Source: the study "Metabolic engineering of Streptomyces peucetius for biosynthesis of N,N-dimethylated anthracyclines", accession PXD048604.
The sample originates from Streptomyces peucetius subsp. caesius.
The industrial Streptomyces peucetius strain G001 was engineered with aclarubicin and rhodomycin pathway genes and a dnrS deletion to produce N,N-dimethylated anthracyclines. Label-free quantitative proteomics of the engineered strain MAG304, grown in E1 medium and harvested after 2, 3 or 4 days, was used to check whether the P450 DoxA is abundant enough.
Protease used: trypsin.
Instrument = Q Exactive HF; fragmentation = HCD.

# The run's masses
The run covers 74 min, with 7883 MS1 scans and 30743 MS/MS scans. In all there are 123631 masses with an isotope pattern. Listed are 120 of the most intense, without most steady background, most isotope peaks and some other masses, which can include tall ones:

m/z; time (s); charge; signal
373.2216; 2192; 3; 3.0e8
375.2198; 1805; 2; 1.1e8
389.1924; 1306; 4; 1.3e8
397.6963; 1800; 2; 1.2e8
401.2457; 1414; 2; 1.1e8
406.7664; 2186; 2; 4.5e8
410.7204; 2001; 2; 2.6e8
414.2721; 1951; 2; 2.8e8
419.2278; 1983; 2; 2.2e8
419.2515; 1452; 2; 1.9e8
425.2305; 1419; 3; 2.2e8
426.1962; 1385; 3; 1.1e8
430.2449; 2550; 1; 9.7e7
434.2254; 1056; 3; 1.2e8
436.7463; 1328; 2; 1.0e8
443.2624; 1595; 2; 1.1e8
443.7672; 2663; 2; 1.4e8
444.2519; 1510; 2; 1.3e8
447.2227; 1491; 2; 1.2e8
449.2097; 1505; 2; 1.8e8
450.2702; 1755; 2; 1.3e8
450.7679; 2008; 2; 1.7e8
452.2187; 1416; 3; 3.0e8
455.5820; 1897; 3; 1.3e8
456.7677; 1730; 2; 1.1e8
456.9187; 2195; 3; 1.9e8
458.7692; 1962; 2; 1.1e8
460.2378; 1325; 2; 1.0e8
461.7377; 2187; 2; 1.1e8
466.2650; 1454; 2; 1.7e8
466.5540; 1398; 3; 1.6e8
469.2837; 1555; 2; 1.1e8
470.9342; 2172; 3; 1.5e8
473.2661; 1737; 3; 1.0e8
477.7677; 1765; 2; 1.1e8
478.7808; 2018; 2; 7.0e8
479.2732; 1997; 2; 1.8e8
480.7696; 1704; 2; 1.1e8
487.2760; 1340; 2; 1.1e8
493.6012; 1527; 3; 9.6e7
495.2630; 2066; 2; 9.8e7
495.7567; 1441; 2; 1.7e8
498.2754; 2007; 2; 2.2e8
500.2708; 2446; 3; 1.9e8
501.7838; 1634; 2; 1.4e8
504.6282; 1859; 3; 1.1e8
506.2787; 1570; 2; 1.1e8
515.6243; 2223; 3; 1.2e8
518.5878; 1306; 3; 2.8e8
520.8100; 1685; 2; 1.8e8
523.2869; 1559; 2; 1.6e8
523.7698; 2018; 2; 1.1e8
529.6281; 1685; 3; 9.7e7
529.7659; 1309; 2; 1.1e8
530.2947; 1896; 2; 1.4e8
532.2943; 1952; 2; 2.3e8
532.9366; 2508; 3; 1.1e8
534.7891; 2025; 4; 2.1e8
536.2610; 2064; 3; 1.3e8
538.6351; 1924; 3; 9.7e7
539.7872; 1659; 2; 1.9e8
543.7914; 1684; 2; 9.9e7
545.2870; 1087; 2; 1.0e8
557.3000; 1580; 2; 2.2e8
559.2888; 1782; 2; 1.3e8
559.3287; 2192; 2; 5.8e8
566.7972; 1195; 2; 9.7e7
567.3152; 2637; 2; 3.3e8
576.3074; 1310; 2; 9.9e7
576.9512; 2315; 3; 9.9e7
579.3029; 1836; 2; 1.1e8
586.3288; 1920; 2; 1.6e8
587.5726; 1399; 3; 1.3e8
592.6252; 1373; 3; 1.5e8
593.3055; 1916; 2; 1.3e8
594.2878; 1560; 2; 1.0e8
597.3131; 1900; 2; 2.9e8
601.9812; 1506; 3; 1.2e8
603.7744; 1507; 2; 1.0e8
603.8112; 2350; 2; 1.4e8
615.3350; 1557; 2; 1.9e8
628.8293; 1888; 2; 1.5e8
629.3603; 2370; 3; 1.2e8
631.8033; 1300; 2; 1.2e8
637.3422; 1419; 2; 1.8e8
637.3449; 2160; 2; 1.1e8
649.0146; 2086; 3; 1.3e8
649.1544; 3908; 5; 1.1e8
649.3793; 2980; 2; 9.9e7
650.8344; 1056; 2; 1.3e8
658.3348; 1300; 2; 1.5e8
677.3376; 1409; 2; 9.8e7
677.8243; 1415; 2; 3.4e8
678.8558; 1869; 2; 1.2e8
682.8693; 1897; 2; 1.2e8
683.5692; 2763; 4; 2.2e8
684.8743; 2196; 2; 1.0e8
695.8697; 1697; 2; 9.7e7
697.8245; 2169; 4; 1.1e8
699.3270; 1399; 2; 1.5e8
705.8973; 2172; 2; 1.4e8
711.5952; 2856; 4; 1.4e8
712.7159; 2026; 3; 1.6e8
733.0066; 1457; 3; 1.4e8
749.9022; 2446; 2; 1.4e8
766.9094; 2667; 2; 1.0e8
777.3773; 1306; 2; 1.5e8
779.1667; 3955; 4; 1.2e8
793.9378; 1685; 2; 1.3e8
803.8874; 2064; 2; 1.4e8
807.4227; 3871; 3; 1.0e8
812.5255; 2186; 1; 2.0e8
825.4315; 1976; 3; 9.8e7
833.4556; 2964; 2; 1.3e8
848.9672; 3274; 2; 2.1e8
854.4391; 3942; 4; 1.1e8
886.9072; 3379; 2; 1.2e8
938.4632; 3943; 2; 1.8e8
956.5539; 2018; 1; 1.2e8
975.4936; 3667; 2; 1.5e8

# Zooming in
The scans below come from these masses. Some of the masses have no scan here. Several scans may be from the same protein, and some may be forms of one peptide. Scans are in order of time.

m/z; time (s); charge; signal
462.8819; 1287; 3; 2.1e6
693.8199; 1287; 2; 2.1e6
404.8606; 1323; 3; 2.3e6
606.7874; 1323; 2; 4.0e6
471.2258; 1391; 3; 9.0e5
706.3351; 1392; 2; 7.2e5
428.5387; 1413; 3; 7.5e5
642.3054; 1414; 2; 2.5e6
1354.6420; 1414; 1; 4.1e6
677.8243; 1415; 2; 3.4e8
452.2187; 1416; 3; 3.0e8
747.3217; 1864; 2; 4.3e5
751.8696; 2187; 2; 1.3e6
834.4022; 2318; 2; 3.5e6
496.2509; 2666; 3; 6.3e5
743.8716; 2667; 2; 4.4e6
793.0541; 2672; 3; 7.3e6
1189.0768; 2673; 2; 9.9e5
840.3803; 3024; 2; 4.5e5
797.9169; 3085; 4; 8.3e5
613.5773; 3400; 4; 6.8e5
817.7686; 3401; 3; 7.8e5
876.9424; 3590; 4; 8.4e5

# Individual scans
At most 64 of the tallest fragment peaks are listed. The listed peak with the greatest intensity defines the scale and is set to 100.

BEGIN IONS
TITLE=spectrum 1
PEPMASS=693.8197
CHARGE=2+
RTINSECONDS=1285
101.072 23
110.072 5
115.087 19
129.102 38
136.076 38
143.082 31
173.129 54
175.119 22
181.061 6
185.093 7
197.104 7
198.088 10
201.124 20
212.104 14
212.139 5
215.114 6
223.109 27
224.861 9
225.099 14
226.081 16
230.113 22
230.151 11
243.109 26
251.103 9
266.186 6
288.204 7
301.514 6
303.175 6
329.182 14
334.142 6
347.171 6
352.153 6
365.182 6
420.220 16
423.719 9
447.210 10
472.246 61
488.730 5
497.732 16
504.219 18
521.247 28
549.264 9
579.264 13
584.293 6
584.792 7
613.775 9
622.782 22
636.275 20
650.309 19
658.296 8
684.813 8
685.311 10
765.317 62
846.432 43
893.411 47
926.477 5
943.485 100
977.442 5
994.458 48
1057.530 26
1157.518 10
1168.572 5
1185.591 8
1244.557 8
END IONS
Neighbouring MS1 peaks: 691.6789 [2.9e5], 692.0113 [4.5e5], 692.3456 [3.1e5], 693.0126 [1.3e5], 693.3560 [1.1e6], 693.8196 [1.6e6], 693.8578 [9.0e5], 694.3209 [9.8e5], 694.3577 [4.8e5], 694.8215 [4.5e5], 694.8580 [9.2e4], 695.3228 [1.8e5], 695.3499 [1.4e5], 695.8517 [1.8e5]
Suggested sequence: AASYTKEDW[+31.9898]QR, high, 90%
From: MerR family transcriptional regulator (OGH68_20370, A0ABY6ICW9)
Explained peaks:
  175.119 y(1)+
  303.175 y(2)+
  521.247 y(3)+
  636.275 y(4)+
  765.317 y(5)+
  893.411 y(6)+
  447.210 y(6)++
  994.458 y(7)+
  497.732 y(7)++
  1157.518 y(8)+
  579.264 y(8)++
  1244.557 y(9)+
  622.782 y(9)++
  658.296 y(10)++
  143.082 b(2)+
  230.113 b(3)+
  504.219 y(3)-NH3+
  977.442 y(7)-NH3+
  488.730 y(7)-H2O++
  613.775 y(9)-H2O++
  212.104 b(3)-H2O+
  115.087 a(2)+
  684.813 parent-H2O++
  685.311 parent-NH3++
  212.139 int TK-H2O
  223.109 int SY-CO
  230.151 int TK
  251.103 int SY
  334.142 int SYT-H2O
  352.153 int SYT
  101.072 immonium Q
  136.076 immonium Y

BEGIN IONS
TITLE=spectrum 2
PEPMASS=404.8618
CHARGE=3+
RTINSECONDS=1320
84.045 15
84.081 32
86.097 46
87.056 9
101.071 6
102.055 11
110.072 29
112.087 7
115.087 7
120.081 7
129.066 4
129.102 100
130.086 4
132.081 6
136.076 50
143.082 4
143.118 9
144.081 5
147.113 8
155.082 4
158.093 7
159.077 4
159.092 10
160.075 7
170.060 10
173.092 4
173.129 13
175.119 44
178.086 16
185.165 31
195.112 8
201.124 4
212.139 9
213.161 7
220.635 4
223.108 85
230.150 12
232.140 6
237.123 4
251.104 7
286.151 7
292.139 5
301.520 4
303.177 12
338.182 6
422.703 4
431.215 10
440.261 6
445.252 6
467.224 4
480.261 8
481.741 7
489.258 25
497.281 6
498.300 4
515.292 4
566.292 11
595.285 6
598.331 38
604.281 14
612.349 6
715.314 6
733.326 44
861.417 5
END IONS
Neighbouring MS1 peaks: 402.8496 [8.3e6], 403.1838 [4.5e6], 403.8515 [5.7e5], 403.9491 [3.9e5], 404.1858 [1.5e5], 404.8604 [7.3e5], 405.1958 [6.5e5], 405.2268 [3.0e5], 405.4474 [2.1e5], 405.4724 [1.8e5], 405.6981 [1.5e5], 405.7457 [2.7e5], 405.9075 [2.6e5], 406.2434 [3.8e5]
Suggested sequence: SYTKEDWQR, very high, 99%
From: MerR family transcriptional regulator (OGH68_20370, A0ABY6ICW9)
Explained peaks:
  175.119 y(1)+
  303.177 y(2)+
  489.258 y(3)+
  604.281 y(4)+
  733.326 y(5)+
  861.417 y(6)+
  431.215 y(6)++
  481.741 y(7)++
  251.104 b(2)+
  158.093 y(1)-NH3+
  286.151 y(2)-NH3+
  715.314 y(5)-H2O+
  422.703 y(6)-NH3++
  223.108 a(2)+
  84.045 immonium E-H2O
  84.081 immonium K-NH3
  101.071 immonium Q
  102.055 immonium E
  112.087 immonium R-NH3
  136.076 immonium Y
  159.092 immonium W

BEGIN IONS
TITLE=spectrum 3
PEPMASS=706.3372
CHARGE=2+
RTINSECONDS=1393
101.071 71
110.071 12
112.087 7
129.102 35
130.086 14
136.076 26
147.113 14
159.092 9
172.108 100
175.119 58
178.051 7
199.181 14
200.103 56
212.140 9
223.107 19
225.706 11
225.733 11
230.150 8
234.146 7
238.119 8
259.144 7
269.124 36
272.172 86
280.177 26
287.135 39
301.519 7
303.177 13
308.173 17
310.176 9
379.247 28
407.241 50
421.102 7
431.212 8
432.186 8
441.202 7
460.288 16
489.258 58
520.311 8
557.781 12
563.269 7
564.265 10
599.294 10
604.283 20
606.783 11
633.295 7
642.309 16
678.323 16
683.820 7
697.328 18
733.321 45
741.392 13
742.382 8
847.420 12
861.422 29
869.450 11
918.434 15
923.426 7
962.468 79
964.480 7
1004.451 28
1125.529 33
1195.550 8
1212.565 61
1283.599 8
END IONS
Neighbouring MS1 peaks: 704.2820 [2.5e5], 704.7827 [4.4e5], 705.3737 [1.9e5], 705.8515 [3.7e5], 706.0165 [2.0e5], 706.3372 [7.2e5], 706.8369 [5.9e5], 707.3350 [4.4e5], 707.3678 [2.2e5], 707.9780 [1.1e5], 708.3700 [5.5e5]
Relative to scan 2, this peptide measures about 199.10 Da heavier. Recurring here: scan 2's y(1)+, y(2)+, y(3)+, y(4)+, y(5)+, y(6)+ and y(6)++.
Suggested sequence: [+57.0215]-AASYTKEDWQR, high, 90%
From: MerR family transcriptional regulator (OGH68_20370, A0ABY6ICW9)
Explained peaks:
  175.119 y(1)+
  303.177 y(2)+
  489.258 y(3)+
  604.283 y(4)+
  733.321 y(5)+
  861.422 y(6)+
  431.212 y(6)++
  962.468 y(7)+
  1125.529 y(8)+
  563.269 y(8)++
  1212.565 y(9)+
  606.783 y(9)++
  1283.599 y(10)+
  642.309 y(10)++
  200.103 b(2)+
  287.135 b(3)+
  1195.550 y(9)-NH3+
  633.295 y(10)-H2O++
  269.124 b(3)-H2O+
  432.186 b(4)-H2O+
  101.071 a(1)+
  172.108 a(2)+
  259.144 a(3)+
  697.328 parent-H2O++
  212.140 int TK-H2O
  230.150 int TK
  112.087 immonium R-NH3
  136.076 immonium Y
  159.092 immonium W

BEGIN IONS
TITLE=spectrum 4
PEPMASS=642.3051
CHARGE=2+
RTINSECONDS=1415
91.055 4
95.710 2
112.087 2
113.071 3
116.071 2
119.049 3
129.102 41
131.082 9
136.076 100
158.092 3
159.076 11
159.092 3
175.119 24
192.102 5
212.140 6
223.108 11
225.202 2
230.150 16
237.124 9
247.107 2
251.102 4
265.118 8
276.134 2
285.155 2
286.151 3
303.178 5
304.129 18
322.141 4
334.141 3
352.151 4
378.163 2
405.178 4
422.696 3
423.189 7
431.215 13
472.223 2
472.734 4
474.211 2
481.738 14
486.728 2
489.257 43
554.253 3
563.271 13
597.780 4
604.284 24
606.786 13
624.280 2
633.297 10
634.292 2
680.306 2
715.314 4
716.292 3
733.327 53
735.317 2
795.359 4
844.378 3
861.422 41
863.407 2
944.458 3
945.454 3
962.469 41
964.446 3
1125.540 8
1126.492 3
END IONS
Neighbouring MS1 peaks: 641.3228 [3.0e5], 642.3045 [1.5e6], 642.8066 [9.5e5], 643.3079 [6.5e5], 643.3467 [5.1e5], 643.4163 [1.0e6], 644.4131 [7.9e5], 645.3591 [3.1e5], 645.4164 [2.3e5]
Against scan 2, this peptide measures about 71.03 Da heavier. Shared peaks include that scan's y(1)+, y(2)+, y(3)+, y(4)+, y(5)+, y(6)+, y(6)++ and y(7)++. Moved by the same mass: scan 2's b(2)+ to 322.141 (b(3)+ here).
Suggested sequence: ASYTKEDWQR, very high, 99%
From: MerR family transcriptional regulator (OGH68_20370, A0ABY6ICW9)
Explained peaks:
  175.119 y(1)+
  303.178 y(2)+
  489.257 y(3)+
  604.284 y(4)+
  733.327 y(5)+
  861.422 y(6)+
  431.215 y(6)++
  962.469 y(7)+
  481.738 y(7)++
  1125.540 y(8)+
  563.271 y(8)++
  606.786 y(9)++
  159.076 b(2)+
  322.141 b(3)+
  423.189 b(4)+
  795.359 b(7)+
  158.092 y(1)-NH3+
  286.151 y(2)-NH3+
  715.314 y(5)-H2O+
  944.458 y(7)-H2O+
  472.734 y(7)-H2O++
  597.780 y(9)-H2O++
  304.129 b(3)-H2O+
  405.178 b(4)-H2O+
  131.082 a(2)+
  633.297 parent-H2O++
  212.140 int TK-H2O
  223.108 int SY-CO
  230.150 int TK
  237.124 int YT-CO
  247.107 int YT-H2O
  251.102 int SY
  265.118 int YT
  334.141 int SYT-H2O
  352.151 int SYT
  112.087 immonium R-NH3
  136.076 immonium Y
  159.092 immonium W
  945.454 y(7)-H2O+ 13C

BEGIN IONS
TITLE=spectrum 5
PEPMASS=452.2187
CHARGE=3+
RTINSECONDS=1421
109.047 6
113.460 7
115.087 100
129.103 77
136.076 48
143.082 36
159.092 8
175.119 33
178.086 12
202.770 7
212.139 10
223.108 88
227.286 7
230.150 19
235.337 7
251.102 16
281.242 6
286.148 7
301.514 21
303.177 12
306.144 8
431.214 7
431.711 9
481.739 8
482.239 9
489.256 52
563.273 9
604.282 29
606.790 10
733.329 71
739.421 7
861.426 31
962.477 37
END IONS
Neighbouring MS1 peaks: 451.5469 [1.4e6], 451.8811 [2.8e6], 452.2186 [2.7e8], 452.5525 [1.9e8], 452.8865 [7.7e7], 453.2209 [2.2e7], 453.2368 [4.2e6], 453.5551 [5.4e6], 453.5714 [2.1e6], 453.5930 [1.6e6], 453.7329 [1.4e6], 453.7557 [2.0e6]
Against scan 3, the neutral mass is about 57.03 Da lighter. Shared peaks include scan 3's y(3)+, y(4)+, y(5)+, y(6)+, y(6)++, y(7)+, y(8)++ and y(9)++. Moved by the same mass: that scan's b(2)+ to 143.082.
Suggested sequence: AASYTKEDWQR, very high, 99%
From: MerR family transcriptional regulator (OGH68_20370, A0ABY6ICW9)
Explained peaks:
  175.119 y(1)+
  303.177 y(2)+
  489.256 y(3)+
  604.282 y(4)+
  733.329 y(5)+
  861.426 y(6)+
  431.214 y(6)++
  962.477 y(7)+
  481.739 y(7)++
  563.273 y(8)++
  606.790 y(9)++
  143.082 b(2)+
  286.148 y(2)-NH3+
  115.087 a(2)+
  212.139 int TK-H2O
  223.108 int SY-CO
  230.150 int TK
  251.102 int SY
  136.076 immonium Y
  159.092 immonium W
  482.239 y(7)++ 13C

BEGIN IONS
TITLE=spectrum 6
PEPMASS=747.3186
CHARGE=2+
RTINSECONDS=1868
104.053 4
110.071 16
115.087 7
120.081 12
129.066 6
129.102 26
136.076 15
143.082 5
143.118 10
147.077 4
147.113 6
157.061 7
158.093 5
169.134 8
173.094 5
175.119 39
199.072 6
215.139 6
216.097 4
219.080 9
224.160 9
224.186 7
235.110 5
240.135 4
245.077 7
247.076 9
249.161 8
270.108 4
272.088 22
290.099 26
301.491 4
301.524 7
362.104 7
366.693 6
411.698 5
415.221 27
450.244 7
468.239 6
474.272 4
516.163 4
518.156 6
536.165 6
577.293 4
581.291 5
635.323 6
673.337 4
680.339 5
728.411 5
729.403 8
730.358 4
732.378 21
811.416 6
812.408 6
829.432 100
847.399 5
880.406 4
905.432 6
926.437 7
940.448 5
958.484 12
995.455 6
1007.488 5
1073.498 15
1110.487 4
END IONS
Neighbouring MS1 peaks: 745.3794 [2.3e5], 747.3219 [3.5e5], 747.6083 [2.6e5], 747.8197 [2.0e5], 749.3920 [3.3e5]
Suggested sequence: SSDMDEPPGQGAFR, very high, 99%
Explained peaks:
  175.119 y(1)+
  450.244 y(4)+
  635.323 y(6)+
  732.378 y(7)+
  366.693 y(7)++
  829.432 y(8)+
  415.221 y(8)++
  958.484 y(9)+
  1073.498 y(10)+
  290.099 b(3)+
  536.165 b(5)+
  158.093 y(1)-NH3+
  812.408 y(8)-NH3+
  157.061 b(2)-H2O+
  272.088 b(3)-H2O+
  518.156 b(5)-H2O+
  147.077 a(2)+
  129.066 int GA
  219.080 int DM-CO
  245.077 int DE
  247.076 int DM
  362.104 int DMD
  104.053 immonium M
  120.081 immonium F

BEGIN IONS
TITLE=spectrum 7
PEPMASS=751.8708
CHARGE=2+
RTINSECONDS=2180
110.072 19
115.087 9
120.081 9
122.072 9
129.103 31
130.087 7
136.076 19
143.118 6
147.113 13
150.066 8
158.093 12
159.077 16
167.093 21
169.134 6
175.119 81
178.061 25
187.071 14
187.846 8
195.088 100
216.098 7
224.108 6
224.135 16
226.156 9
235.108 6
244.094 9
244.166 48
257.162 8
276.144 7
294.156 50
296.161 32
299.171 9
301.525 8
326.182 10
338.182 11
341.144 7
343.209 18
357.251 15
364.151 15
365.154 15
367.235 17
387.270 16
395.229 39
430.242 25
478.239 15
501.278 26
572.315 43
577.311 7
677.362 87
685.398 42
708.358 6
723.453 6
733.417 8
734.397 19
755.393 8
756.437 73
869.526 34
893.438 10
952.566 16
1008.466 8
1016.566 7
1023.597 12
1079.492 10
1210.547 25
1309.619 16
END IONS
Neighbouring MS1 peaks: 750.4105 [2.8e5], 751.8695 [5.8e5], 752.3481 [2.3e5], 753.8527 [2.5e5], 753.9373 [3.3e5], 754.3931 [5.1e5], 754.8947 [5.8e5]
Suggested sequence: DAGN[+0.9840]GAM[+15.9949]IALAASPAR, high, 90%
Explained peaks:
  175.119 y(1)+
  343.209 y(3)+
  430.242 y(4)+
  501.278 y(5)+
  572.315 y(6)+
  685.398 y(7)+
  756.437 y(8)+
  869.526 y(9)+
  1016.566 y(10)+
  187.071 b(2)+
  244.094 b(3)+
  158.093 y(1)-NH3+
  326.182 y(3)-NH3+
  1023.597 y(11)-CH4SO+
  159.077 a(2)+
  216.098 a(3)+

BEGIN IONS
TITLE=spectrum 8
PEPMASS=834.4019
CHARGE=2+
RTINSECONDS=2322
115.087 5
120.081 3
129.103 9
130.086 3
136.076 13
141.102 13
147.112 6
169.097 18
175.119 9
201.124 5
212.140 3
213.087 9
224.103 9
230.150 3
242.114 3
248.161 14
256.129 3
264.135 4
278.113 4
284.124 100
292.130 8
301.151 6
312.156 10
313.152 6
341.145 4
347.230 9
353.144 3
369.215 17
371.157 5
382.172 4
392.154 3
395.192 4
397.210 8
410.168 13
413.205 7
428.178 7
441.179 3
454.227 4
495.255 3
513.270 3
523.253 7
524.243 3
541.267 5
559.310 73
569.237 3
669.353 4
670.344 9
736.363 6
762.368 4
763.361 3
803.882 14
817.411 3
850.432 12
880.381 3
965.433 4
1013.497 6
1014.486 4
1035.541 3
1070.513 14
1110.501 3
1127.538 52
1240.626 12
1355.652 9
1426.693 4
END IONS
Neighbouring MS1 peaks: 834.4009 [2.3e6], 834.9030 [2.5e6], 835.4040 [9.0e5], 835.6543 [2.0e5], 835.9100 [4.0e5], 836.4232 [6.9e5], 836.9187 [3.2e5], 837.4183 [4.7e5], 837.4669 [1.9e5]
Suggested sequence: GSPADIGGYYQPDVTK, very high, 99%
Explained peaks:
  147.112 y(1)+
  248.161 y(2)+
  347.230 y(3)+
  559.310 y(5)+
  850.432 y(7)+
  1013.497 y(8)+
  1070.513 y(9)+
  1127.538 y(10)+
  1240.626 y(11)+
  1355.652 y(12)+
  1426.693 y(13)+
  762.368 y(14)++
  242.114 b(3)+
  313.152 b(4)+
  428.178 b(5)+
  541.267 b(6)+
  129.103 y(1)-H2O+
  130.086 y(1)-NH3+
  230.150 y(2)-H2O+
  669.353 y(6)-H2O+
  670.344 y(6)-NH3+
  224.103 b(3)-H2O+
  410.168 b(5)-H2O+
  523.253 b(6)-H2O+
  513.270 a(6)+
  141.102 int PA-CO
  169.097 int PA
  201.124 int VT
  213.087 int PD
  256.129 int SPA
  264.135 int YQ-CO
  278.113 int GGY
  284.124 int PAD
  292.130 int YQ
  312.156 int PDV
  341.145 int QPD
  371.157 int SPAD
  397.210 int PADI
  413.205 int PDVT
  441.179 int GGYY
  454.227 int PADIG
  136.076 immonium Y

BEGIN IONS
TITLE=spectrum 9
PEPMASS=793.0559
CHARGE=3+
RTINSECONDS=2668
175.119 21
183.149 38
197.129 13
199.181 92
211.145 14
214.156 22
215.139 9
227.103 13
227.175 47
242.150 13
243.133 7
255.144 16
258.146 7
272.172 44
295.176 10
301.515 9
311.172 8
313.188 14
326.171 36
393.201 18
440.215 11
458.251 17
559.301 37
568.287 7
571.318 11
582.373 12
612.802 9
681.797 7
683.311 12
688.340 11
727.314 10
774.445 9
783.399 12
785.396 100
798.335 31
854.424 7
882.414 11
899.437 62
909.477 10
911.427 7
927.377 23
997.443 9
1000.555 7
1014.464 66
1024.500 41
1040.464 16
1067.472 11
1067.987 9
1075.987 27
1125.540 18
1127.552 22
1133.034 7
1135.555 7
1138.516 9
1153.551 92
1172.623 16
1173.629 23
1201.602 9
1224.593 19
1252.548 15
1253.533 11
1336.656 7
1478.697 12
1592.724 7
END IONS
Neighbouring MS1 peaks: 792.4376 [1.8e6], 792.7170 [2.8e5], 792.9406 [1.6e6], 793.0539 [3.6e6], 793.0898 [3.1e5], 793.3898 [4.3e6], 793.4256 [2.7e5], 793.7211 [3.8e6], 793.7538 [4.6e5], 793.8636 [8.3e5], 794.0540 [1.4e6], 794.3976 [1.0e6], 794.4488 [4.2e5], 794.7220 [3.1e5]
Suggested sequence: ILAGARPDDDEPIDNPETWPR, very high, 99%
Explained peaks:
  175.119 y(1)+
  272.172 y(2)+
  458.251 y(3)+
  559.301 y(4)+
  688.340 y(5)+
  785.396 y(6)+
  393.201 y(6)++
  899.437 y(7)+
  1014.464 y(8)+
  1127.552 y(9)+
  1224.593 y(10)+
  612.802 y(10)++
  1040.464 y(18)++
  1075.987 y(19)++
  227.175 b(2)+
  582.373 b(6)+
  909.477 b(9)+
  1024.500 b(10)+
  1153.551 b(11)+
  1478.697 b(14)+
  255.144 y(2)-NH3+
  882.414 y(7)-NH3+
  997.443 y(8)-NH3+
  1067.472 y(19)-NH3++
  1135.555 b(11)-H2O+
  199.181 a(2)+
  183.149 int PI-CO
  211.145 int PI
  227.103 int EP
  242.150 int LAG
  313.188 int LAGA
  326.171 int PID
  440.215 int PIDN

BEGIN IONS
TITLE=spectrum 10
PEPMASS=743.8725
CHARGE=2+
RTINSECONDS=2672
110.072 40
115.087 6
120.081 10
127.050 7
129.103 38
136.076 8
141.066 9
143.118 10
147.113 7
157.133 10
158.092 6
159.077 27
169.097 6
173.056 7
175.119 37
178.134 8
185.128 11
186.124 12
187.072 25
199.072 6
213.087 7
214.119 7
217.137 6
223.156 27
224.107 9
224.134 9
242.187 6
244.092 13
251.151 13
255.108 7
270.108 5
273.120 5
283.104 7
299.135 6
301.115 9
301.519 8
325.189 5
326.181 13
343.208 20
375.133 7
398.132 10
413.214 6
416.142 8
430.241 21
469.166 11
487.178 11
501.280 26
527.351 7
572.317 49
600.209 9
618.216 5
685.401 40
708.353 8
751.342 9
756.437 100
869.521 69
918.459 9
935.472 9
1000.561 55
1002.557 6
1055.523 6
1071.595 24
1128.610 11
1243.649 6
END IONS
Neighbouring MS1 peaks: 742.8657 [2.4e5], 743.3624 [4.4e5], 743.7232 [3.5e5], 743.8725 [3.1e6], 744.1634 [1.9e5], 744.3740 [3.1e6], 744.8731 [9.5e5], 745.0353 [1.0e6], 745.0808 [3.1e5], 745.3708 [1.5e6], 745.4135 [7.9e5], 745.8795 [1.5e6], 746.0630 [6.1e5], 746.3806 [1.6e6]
Against scan 7, this peptide measures about 16.00 Da lighter. Recurring here: that scan's y(1)+, y(3)+, y(4)+, y(5)+, y(6)+, y(7)+, y(8)+ and y(9)+. Shifted by that mass: that scan's y(10)+ to 1000.561.
Suggested sequence: DAGN[+0.9840]GAMIALAASPAR, very high, 99%
Explained peaks:
  175.119 y(1)+
  343.208 y(3)+
  430.241 y(4)+
  501.280 y(5)+
  572.317 y(6)+
  685.401 y(7)+
  756.437 y(8)+
  869.521 y(9)+
  1000.561 y(10)+
  1071.595 y(11)+
  1128.610 y(12)+
  1243.649 y(13)+
  187.072 b(2)+
  244.092 b(3)+
  416.142 b(5)+
  487.178 b(6)+
  618.216 b(7)+
  158.092 y(1)-NH3+
  326.181 y(3)-NH3+
  413.214 y(4)-NH3+
  398.132 b(5)-H2O+
  469.166 b(6)-H2O+
  600.209 b(7)-H2O+
  159.077 a(2)+
  157.133 int IA-CO
  169.097 int PA
  173.056 int GN[+0.9840]
  185.128 int IA
  301.115 int AGN[+0.9840]G
  375.133 int N[+0.9840]GAM

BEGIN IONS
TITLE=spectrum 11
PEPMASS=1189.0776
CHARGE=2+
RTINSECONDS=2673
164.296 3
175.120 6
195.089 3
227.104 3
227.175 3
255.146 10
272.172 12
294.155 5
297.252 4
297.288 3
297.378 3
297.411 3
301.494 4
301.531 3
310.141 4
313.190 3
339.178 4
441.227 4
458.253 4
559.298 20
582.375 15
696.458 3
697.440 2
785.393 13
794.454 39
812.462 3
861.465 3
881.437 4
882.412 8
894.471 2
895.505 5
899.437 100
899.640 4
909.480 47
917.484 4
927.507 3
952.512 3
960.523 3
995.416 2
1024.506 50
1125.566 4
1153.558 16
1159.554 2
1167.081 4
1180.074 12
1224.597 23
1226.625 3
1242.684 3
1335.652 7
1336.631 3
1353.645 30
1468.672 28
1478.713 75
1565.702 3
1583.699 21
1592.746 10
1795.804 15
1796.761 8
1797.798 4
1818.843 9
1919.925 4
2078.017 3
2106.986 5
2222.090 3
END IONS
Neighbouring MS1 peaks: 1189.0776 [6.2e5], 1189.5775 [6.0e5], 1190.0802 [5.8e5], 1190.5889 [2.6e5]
The same neutral mass as scan 9, at another charge and at about the same time. Shared peaks include scan 9's b(14)+, y(1)+, y(2)+, y(3)+, y(4)+, y(6)+, y(7)+ and y(10)+.
Suggested sequence: ILAGARPDDDEPIDNPETWPR, very high, 99%
Explained peaks:
  175.120 y(1)+
  272.172 y(2)+
  458.253 y(3)+
  559.298 y(4)+
  785.393 y(6)+
  899.437 y(7)+
  1224.597 y(10)+
  1353.645 y(11)+
  1468.672 y(12)+
  1583.699 y(13)+
  227.175 b(2)+
  582.375 b(6)+
  794.454 b(8)+
  909.480 b(9)+
  1024.506 b(10)+
  1153.558 b(11)+
  1478.713 b(14)+
  1592.746 b(15)+
  1818.843 b(17)+
  255.146 y(2)-NH3+
  441.227 y(3)-NH3+
  881.437 y(7)-H2O+
  882.412 y(7)-NH3+
  1336.631 y(11)-NH3+
  1565.702 y(13)-H2O+
  1180.074 parent-H2O++
  227.104 int EP
  313.190 int LAGA

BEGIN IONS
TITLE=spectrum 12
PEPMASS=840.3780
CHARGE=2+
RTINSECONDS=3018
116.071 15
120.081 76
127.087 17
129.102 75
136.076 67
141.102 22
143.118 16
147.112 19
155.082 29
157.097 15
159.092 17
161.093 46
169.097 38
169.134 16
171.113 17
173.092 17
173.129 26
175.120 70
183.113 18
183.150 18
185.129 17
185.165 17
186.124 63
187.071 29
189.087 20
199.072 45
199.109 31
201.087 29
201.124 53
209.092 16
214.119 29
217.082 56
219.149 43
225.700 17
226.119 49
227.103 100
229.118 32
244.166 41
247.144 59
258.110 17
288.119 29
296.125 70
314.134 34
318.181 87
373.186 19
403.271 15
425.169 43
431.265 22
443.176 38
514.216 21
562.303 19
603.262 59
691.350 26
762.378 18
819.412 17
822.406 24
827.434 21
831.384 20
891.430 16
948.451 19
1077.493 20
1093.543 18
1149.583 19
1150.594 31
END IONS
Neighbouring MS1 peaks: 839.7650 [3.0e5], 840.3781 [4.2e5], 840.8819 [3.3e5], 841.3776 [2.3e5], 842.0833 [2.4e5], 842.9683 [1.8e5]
Suggested sequence: FVALMEAGEEPESEAA, very high, 99%
From: MerR family transcriptional regulator (OGH68_20370, A0ABY6ICW9)
Explained peaks:
  161.093 y(2)+
  603.262 y(6)+
  247.144 b(2)+
  318.181 b(3)+
  431.265 b(4)+
  562.303 b(5)+
  691.350 b(6)+
  762.378 b(7)+
  819.412 b(8)+
  948.451 b(9)+
  1077.493 b(10)+
  219.149 a(2)+
  403.271 a(4)+
  258.110 int EAG
  288.119 int SEA
  296.125 int PES-H2O
  314.134 int PES
  443.176 int EPES
  514.216 int PESEA
  120.081 immonium F

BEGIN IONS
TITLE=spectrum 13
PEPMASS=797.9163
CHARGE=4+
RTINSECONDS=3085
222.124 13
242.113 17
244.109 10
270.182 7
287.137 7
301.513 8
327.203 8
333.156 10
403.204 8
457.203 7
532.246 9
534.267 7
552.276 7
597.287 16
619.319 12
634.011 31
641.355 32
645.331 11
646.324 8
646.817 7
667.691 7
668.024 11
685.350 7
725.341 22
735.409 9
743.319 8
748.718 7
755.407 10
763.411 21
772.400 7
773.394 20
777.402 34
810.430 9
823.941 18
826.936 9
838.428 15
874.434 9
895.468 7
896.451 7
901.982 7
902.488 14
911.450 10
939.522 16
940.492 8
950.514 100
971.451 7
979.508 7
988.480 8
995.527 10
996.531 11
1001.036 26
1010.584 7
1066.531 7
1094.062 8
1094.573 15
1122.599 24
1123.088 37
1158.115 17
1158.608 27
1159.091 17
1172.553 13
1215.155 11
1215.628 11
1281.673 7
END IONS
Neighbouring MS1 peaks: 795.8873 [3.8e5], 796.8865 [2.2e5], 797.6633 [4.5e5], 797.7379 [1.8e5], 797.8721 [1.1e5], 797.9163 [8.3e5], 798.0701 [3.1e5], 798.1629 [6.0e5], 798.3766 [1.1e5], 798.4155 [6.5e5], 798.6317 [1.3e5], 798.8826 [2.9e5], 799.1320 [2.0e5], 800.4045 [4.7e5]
Suggested sequence: STANTEGVLAGWTPGVHLDERGAAQAAALPAR with an M+1 precursor, high, 90%
Explained peaks:
  939.522 y(10)+
  641.355 y(13)++
  755.407 y(15)++
  823.941 y(16)++
  901.982 y(18)++
  950.514 y(19)++
  634.011 y(19)+++
  1001.036 y(20)++
  667.691 y(20)+++
  1094.062 y(21)++
  1122.599 y(22)++
  748.718 y(22)+++
  1158.115 y(23)++
  772.400 y(23)+++
  896.451 b(18)++
  911.450 b(28)+++
  242.113 b(3)-H2O+
  457.203 b(5)-H2O+
  743.319 b(8)-NH3+
  270.182 int GVL
  287.137 int TAN
  327.203 int AAAL
  619.319 int PGVHLD
  668.024 y(20)+++ 13C
  902.488 y(18)++ 13C
  1158.608 y(23)++ 13C

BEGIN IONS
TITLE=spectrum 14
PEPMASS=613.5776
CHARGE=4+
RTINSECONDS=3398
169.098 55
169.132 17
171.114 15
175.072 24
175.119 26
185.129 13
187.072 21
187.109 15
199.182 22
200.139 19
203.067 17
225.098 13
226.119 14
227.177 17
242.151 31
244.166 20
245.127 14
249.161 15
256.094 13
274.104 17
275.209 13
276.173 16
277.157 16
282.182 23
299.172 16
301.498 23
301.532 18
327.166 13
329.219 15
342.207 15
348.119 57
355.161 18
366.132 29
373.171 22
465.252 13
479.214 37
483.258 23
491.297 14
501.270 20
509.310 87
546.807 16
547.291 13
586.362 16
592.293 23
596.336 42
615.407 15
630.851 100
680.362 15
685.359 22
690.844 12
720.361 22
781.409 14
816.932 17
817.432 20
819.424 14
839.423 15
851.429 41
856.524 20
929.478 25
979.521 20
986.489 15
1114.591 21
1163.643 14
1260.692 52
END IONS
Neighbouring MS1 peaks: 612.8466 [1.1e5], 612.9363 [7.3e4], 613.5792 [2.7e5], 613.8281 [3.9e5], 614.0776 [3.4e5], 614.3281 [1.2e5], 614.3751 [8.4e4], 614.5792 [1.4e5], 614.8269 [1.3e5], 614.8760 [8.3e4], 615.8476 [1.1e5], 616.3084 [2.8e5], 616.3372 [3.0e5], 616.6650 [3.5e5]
Suggested sequence: DSYLLQVADSVPALKGNEEFKK, very high, 99%
Explained peaks:
  275.209 y(2)+
  680.362 y(5)+
  851.429 y(7)+
  979.521 y(8)+
  546.807 y(9)++
  1163.643 y(10)+
  1260.692 y(11)+
  630.851 y(11)++
  781.409 y(14)++
  816.932 y(15)++
  203.067 b(2)+
  366.132 b(3)+
  479.214 b(4)+
  592.293 b(5)+
  720.361 b(6)+
  819.424 b(7)+
  348.119 b(3)-H2O+
  175.072 a(2)+
  256.094 int ADS-H2O
  274.104 int ADS
  282.182 int PAL
  299.172 int QVA
  373.171 int VADS
  817.432 y(15)++ 13C

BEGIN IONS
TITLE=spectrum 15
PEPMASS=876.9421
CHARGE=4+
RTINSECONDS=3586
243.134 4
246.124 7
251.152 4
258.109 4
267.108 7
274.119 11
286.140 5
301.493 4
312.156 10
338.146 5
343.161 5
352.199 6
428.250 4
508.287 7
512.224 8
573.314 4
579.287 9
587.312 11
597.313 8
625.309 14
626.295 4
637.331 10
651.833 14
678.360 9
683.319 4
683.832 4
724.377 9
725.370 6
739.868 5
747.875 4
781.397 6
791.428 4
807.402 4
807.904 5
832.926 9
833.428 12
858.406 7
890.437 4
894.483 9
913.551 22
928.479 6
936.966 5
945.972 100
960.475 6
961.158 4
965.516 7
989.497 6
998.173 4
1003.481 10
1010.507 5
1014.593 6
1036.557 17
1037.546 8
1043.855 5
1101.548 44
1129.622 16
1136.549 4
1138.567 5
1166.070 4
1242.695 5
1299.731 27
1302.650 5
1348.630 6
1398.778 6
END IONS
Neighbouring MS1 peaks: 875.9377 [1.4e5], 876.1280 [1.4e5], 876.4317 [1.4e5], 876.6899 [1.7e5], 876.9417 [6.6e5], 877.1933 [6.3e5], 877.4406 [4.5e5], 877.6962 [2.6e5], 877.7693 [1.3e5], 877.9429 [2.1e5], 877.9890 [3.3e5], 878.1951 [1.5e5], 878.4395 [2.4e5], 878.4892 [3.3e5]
Suggested sequence: SWTHLVGIAAHEPVDPESVLPSSWRDEVYAR with an M+1 precursor, very high, 99%
Explained peaks:
  508.287 y(4)+
  637.331 y(5)+
  683.319 y(11)++
  739.868 y(12)++
  832.926 y(14)++
  945.972 y(16)++
  1003.481 y(17)++
  1101.548 y(19)++
  1166.070 y(20)++
  960.475 y(26)+++
  998.173 y(27)+++
  1043.855 y(28)+++
  274.119 b(2)+
  512.224 b(4)+
  625.309 b(5)+
  724.377 b(6)+
  781.397 b(7)+
  894.483 b(8)+
  965.516 b(9)+
  1036.557 b(10)+
  587.312 b(11)++
  1302.650 b(12)+
  651.833 b(12)++
  807.402 b(15)++
  890.437 y(7)-H2O+
  626.295 y(10)-NH3++
  1348.630 y(11)-NH3+
  936.966 y(16)-H2O++
  246.124 a(2)+
  597.313 a(5)+
  251.152 int HL
  267.108 int HE
  312.156 int PVD
  338.146 int AHE
  352.199 int THL
  807.904 b(15)++ 13C
  833.428 y(14)++ 13C

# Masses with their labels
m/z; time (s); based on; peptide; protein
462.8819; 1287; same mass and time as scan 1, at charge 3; AASYTKEDW[+31.9898]QR; MerR family transcriptional regulator (A0ABY6ICW9)
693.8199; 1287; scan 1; AASYTKEDW[+31.9898]QR; MerR family transcriptional regulator (A0ABY6ICW9)
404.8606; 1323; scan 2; SYTKEDWQR; MerR family transcriptional regulator (A0ABY6ICW9)
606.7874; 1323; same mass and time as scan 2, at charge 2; SYTKEDWQR; MerR family transcriptional regulator (A0ABY6ICW9)
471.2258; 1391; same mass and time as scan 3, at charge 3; [+57.0215]-AASYTKEDWQR; MerR family transcriptional regulator (A0ABY6ICW9)
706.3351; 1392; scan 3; [+57.0215]-AASYTKEDWQR; MerR family transcriptional regulator (A0ABY6ICW9)
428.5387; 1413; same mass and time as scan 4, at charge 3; ASYTKEDWQR; MerR family transcriptional regulator (A0ABY6ICW9)
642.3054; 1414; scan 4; ASYTKEDWQR; MerR family transcriptional regulator (A0ABY6ICW9)
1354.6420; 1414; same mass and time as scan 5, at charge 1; AASYTKEDWQR; MerR family transcriptional regulator (A0ABY6ICW9)
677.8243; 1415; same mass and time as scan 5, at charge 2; AASYTKEDWQR; MerR family transcriptional regulator (A0ABY6ICW9)
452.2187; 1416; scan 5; AASYTKEDWQR; MerR family transcriptional regulator (A0ABY6ICW9)
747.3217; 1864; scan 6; SSDMDEPPGQGAFR; -
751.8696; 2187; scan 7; DAGN[+0.9840]GAM[+15.9949]IALAASPAR; -
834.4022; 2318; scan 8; GSPADIGGYYQPDVTK; -
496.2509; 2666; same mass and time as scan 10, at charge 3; DAGN[+0.9840]GAMIALAASPAR; -
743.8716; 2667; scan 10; DAGN[+0.9840]GAMIALAASPAR; -
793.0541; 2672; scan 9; ILAGARPDDDEPIDNPETWPR; -
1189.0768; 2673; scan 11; ILAGARPDDDEPIDNPETWPR; -
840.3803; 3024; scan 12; FVALMEAGEEPESEAA; MerR family transcriptional regulator (A0ABY6ICW9)
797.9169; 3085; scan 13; STANTEGVLAGWTPGVHLDERGAAQAAALPAR with an M+1 precursor; -
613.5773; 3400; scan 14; DSYLLQVADSVPALKGNEEFKK; -
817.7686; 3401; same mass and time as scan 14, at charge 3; DSYLLQVADSVPALKGNEEFKK; -
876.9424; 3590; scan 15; SWTHLVGIAAHEPVDPESVLPSSWRDEVYAR with an M+1 precursor; -

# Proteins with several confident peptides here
- Scans 1, 2, 3, 4, 5 and 12: 4 peptides of MerR family transcriptional regulator (OGH68_20370, A0ABY6ICW9). These scans cover residues 152-162 and 174-189 of its 252 residues.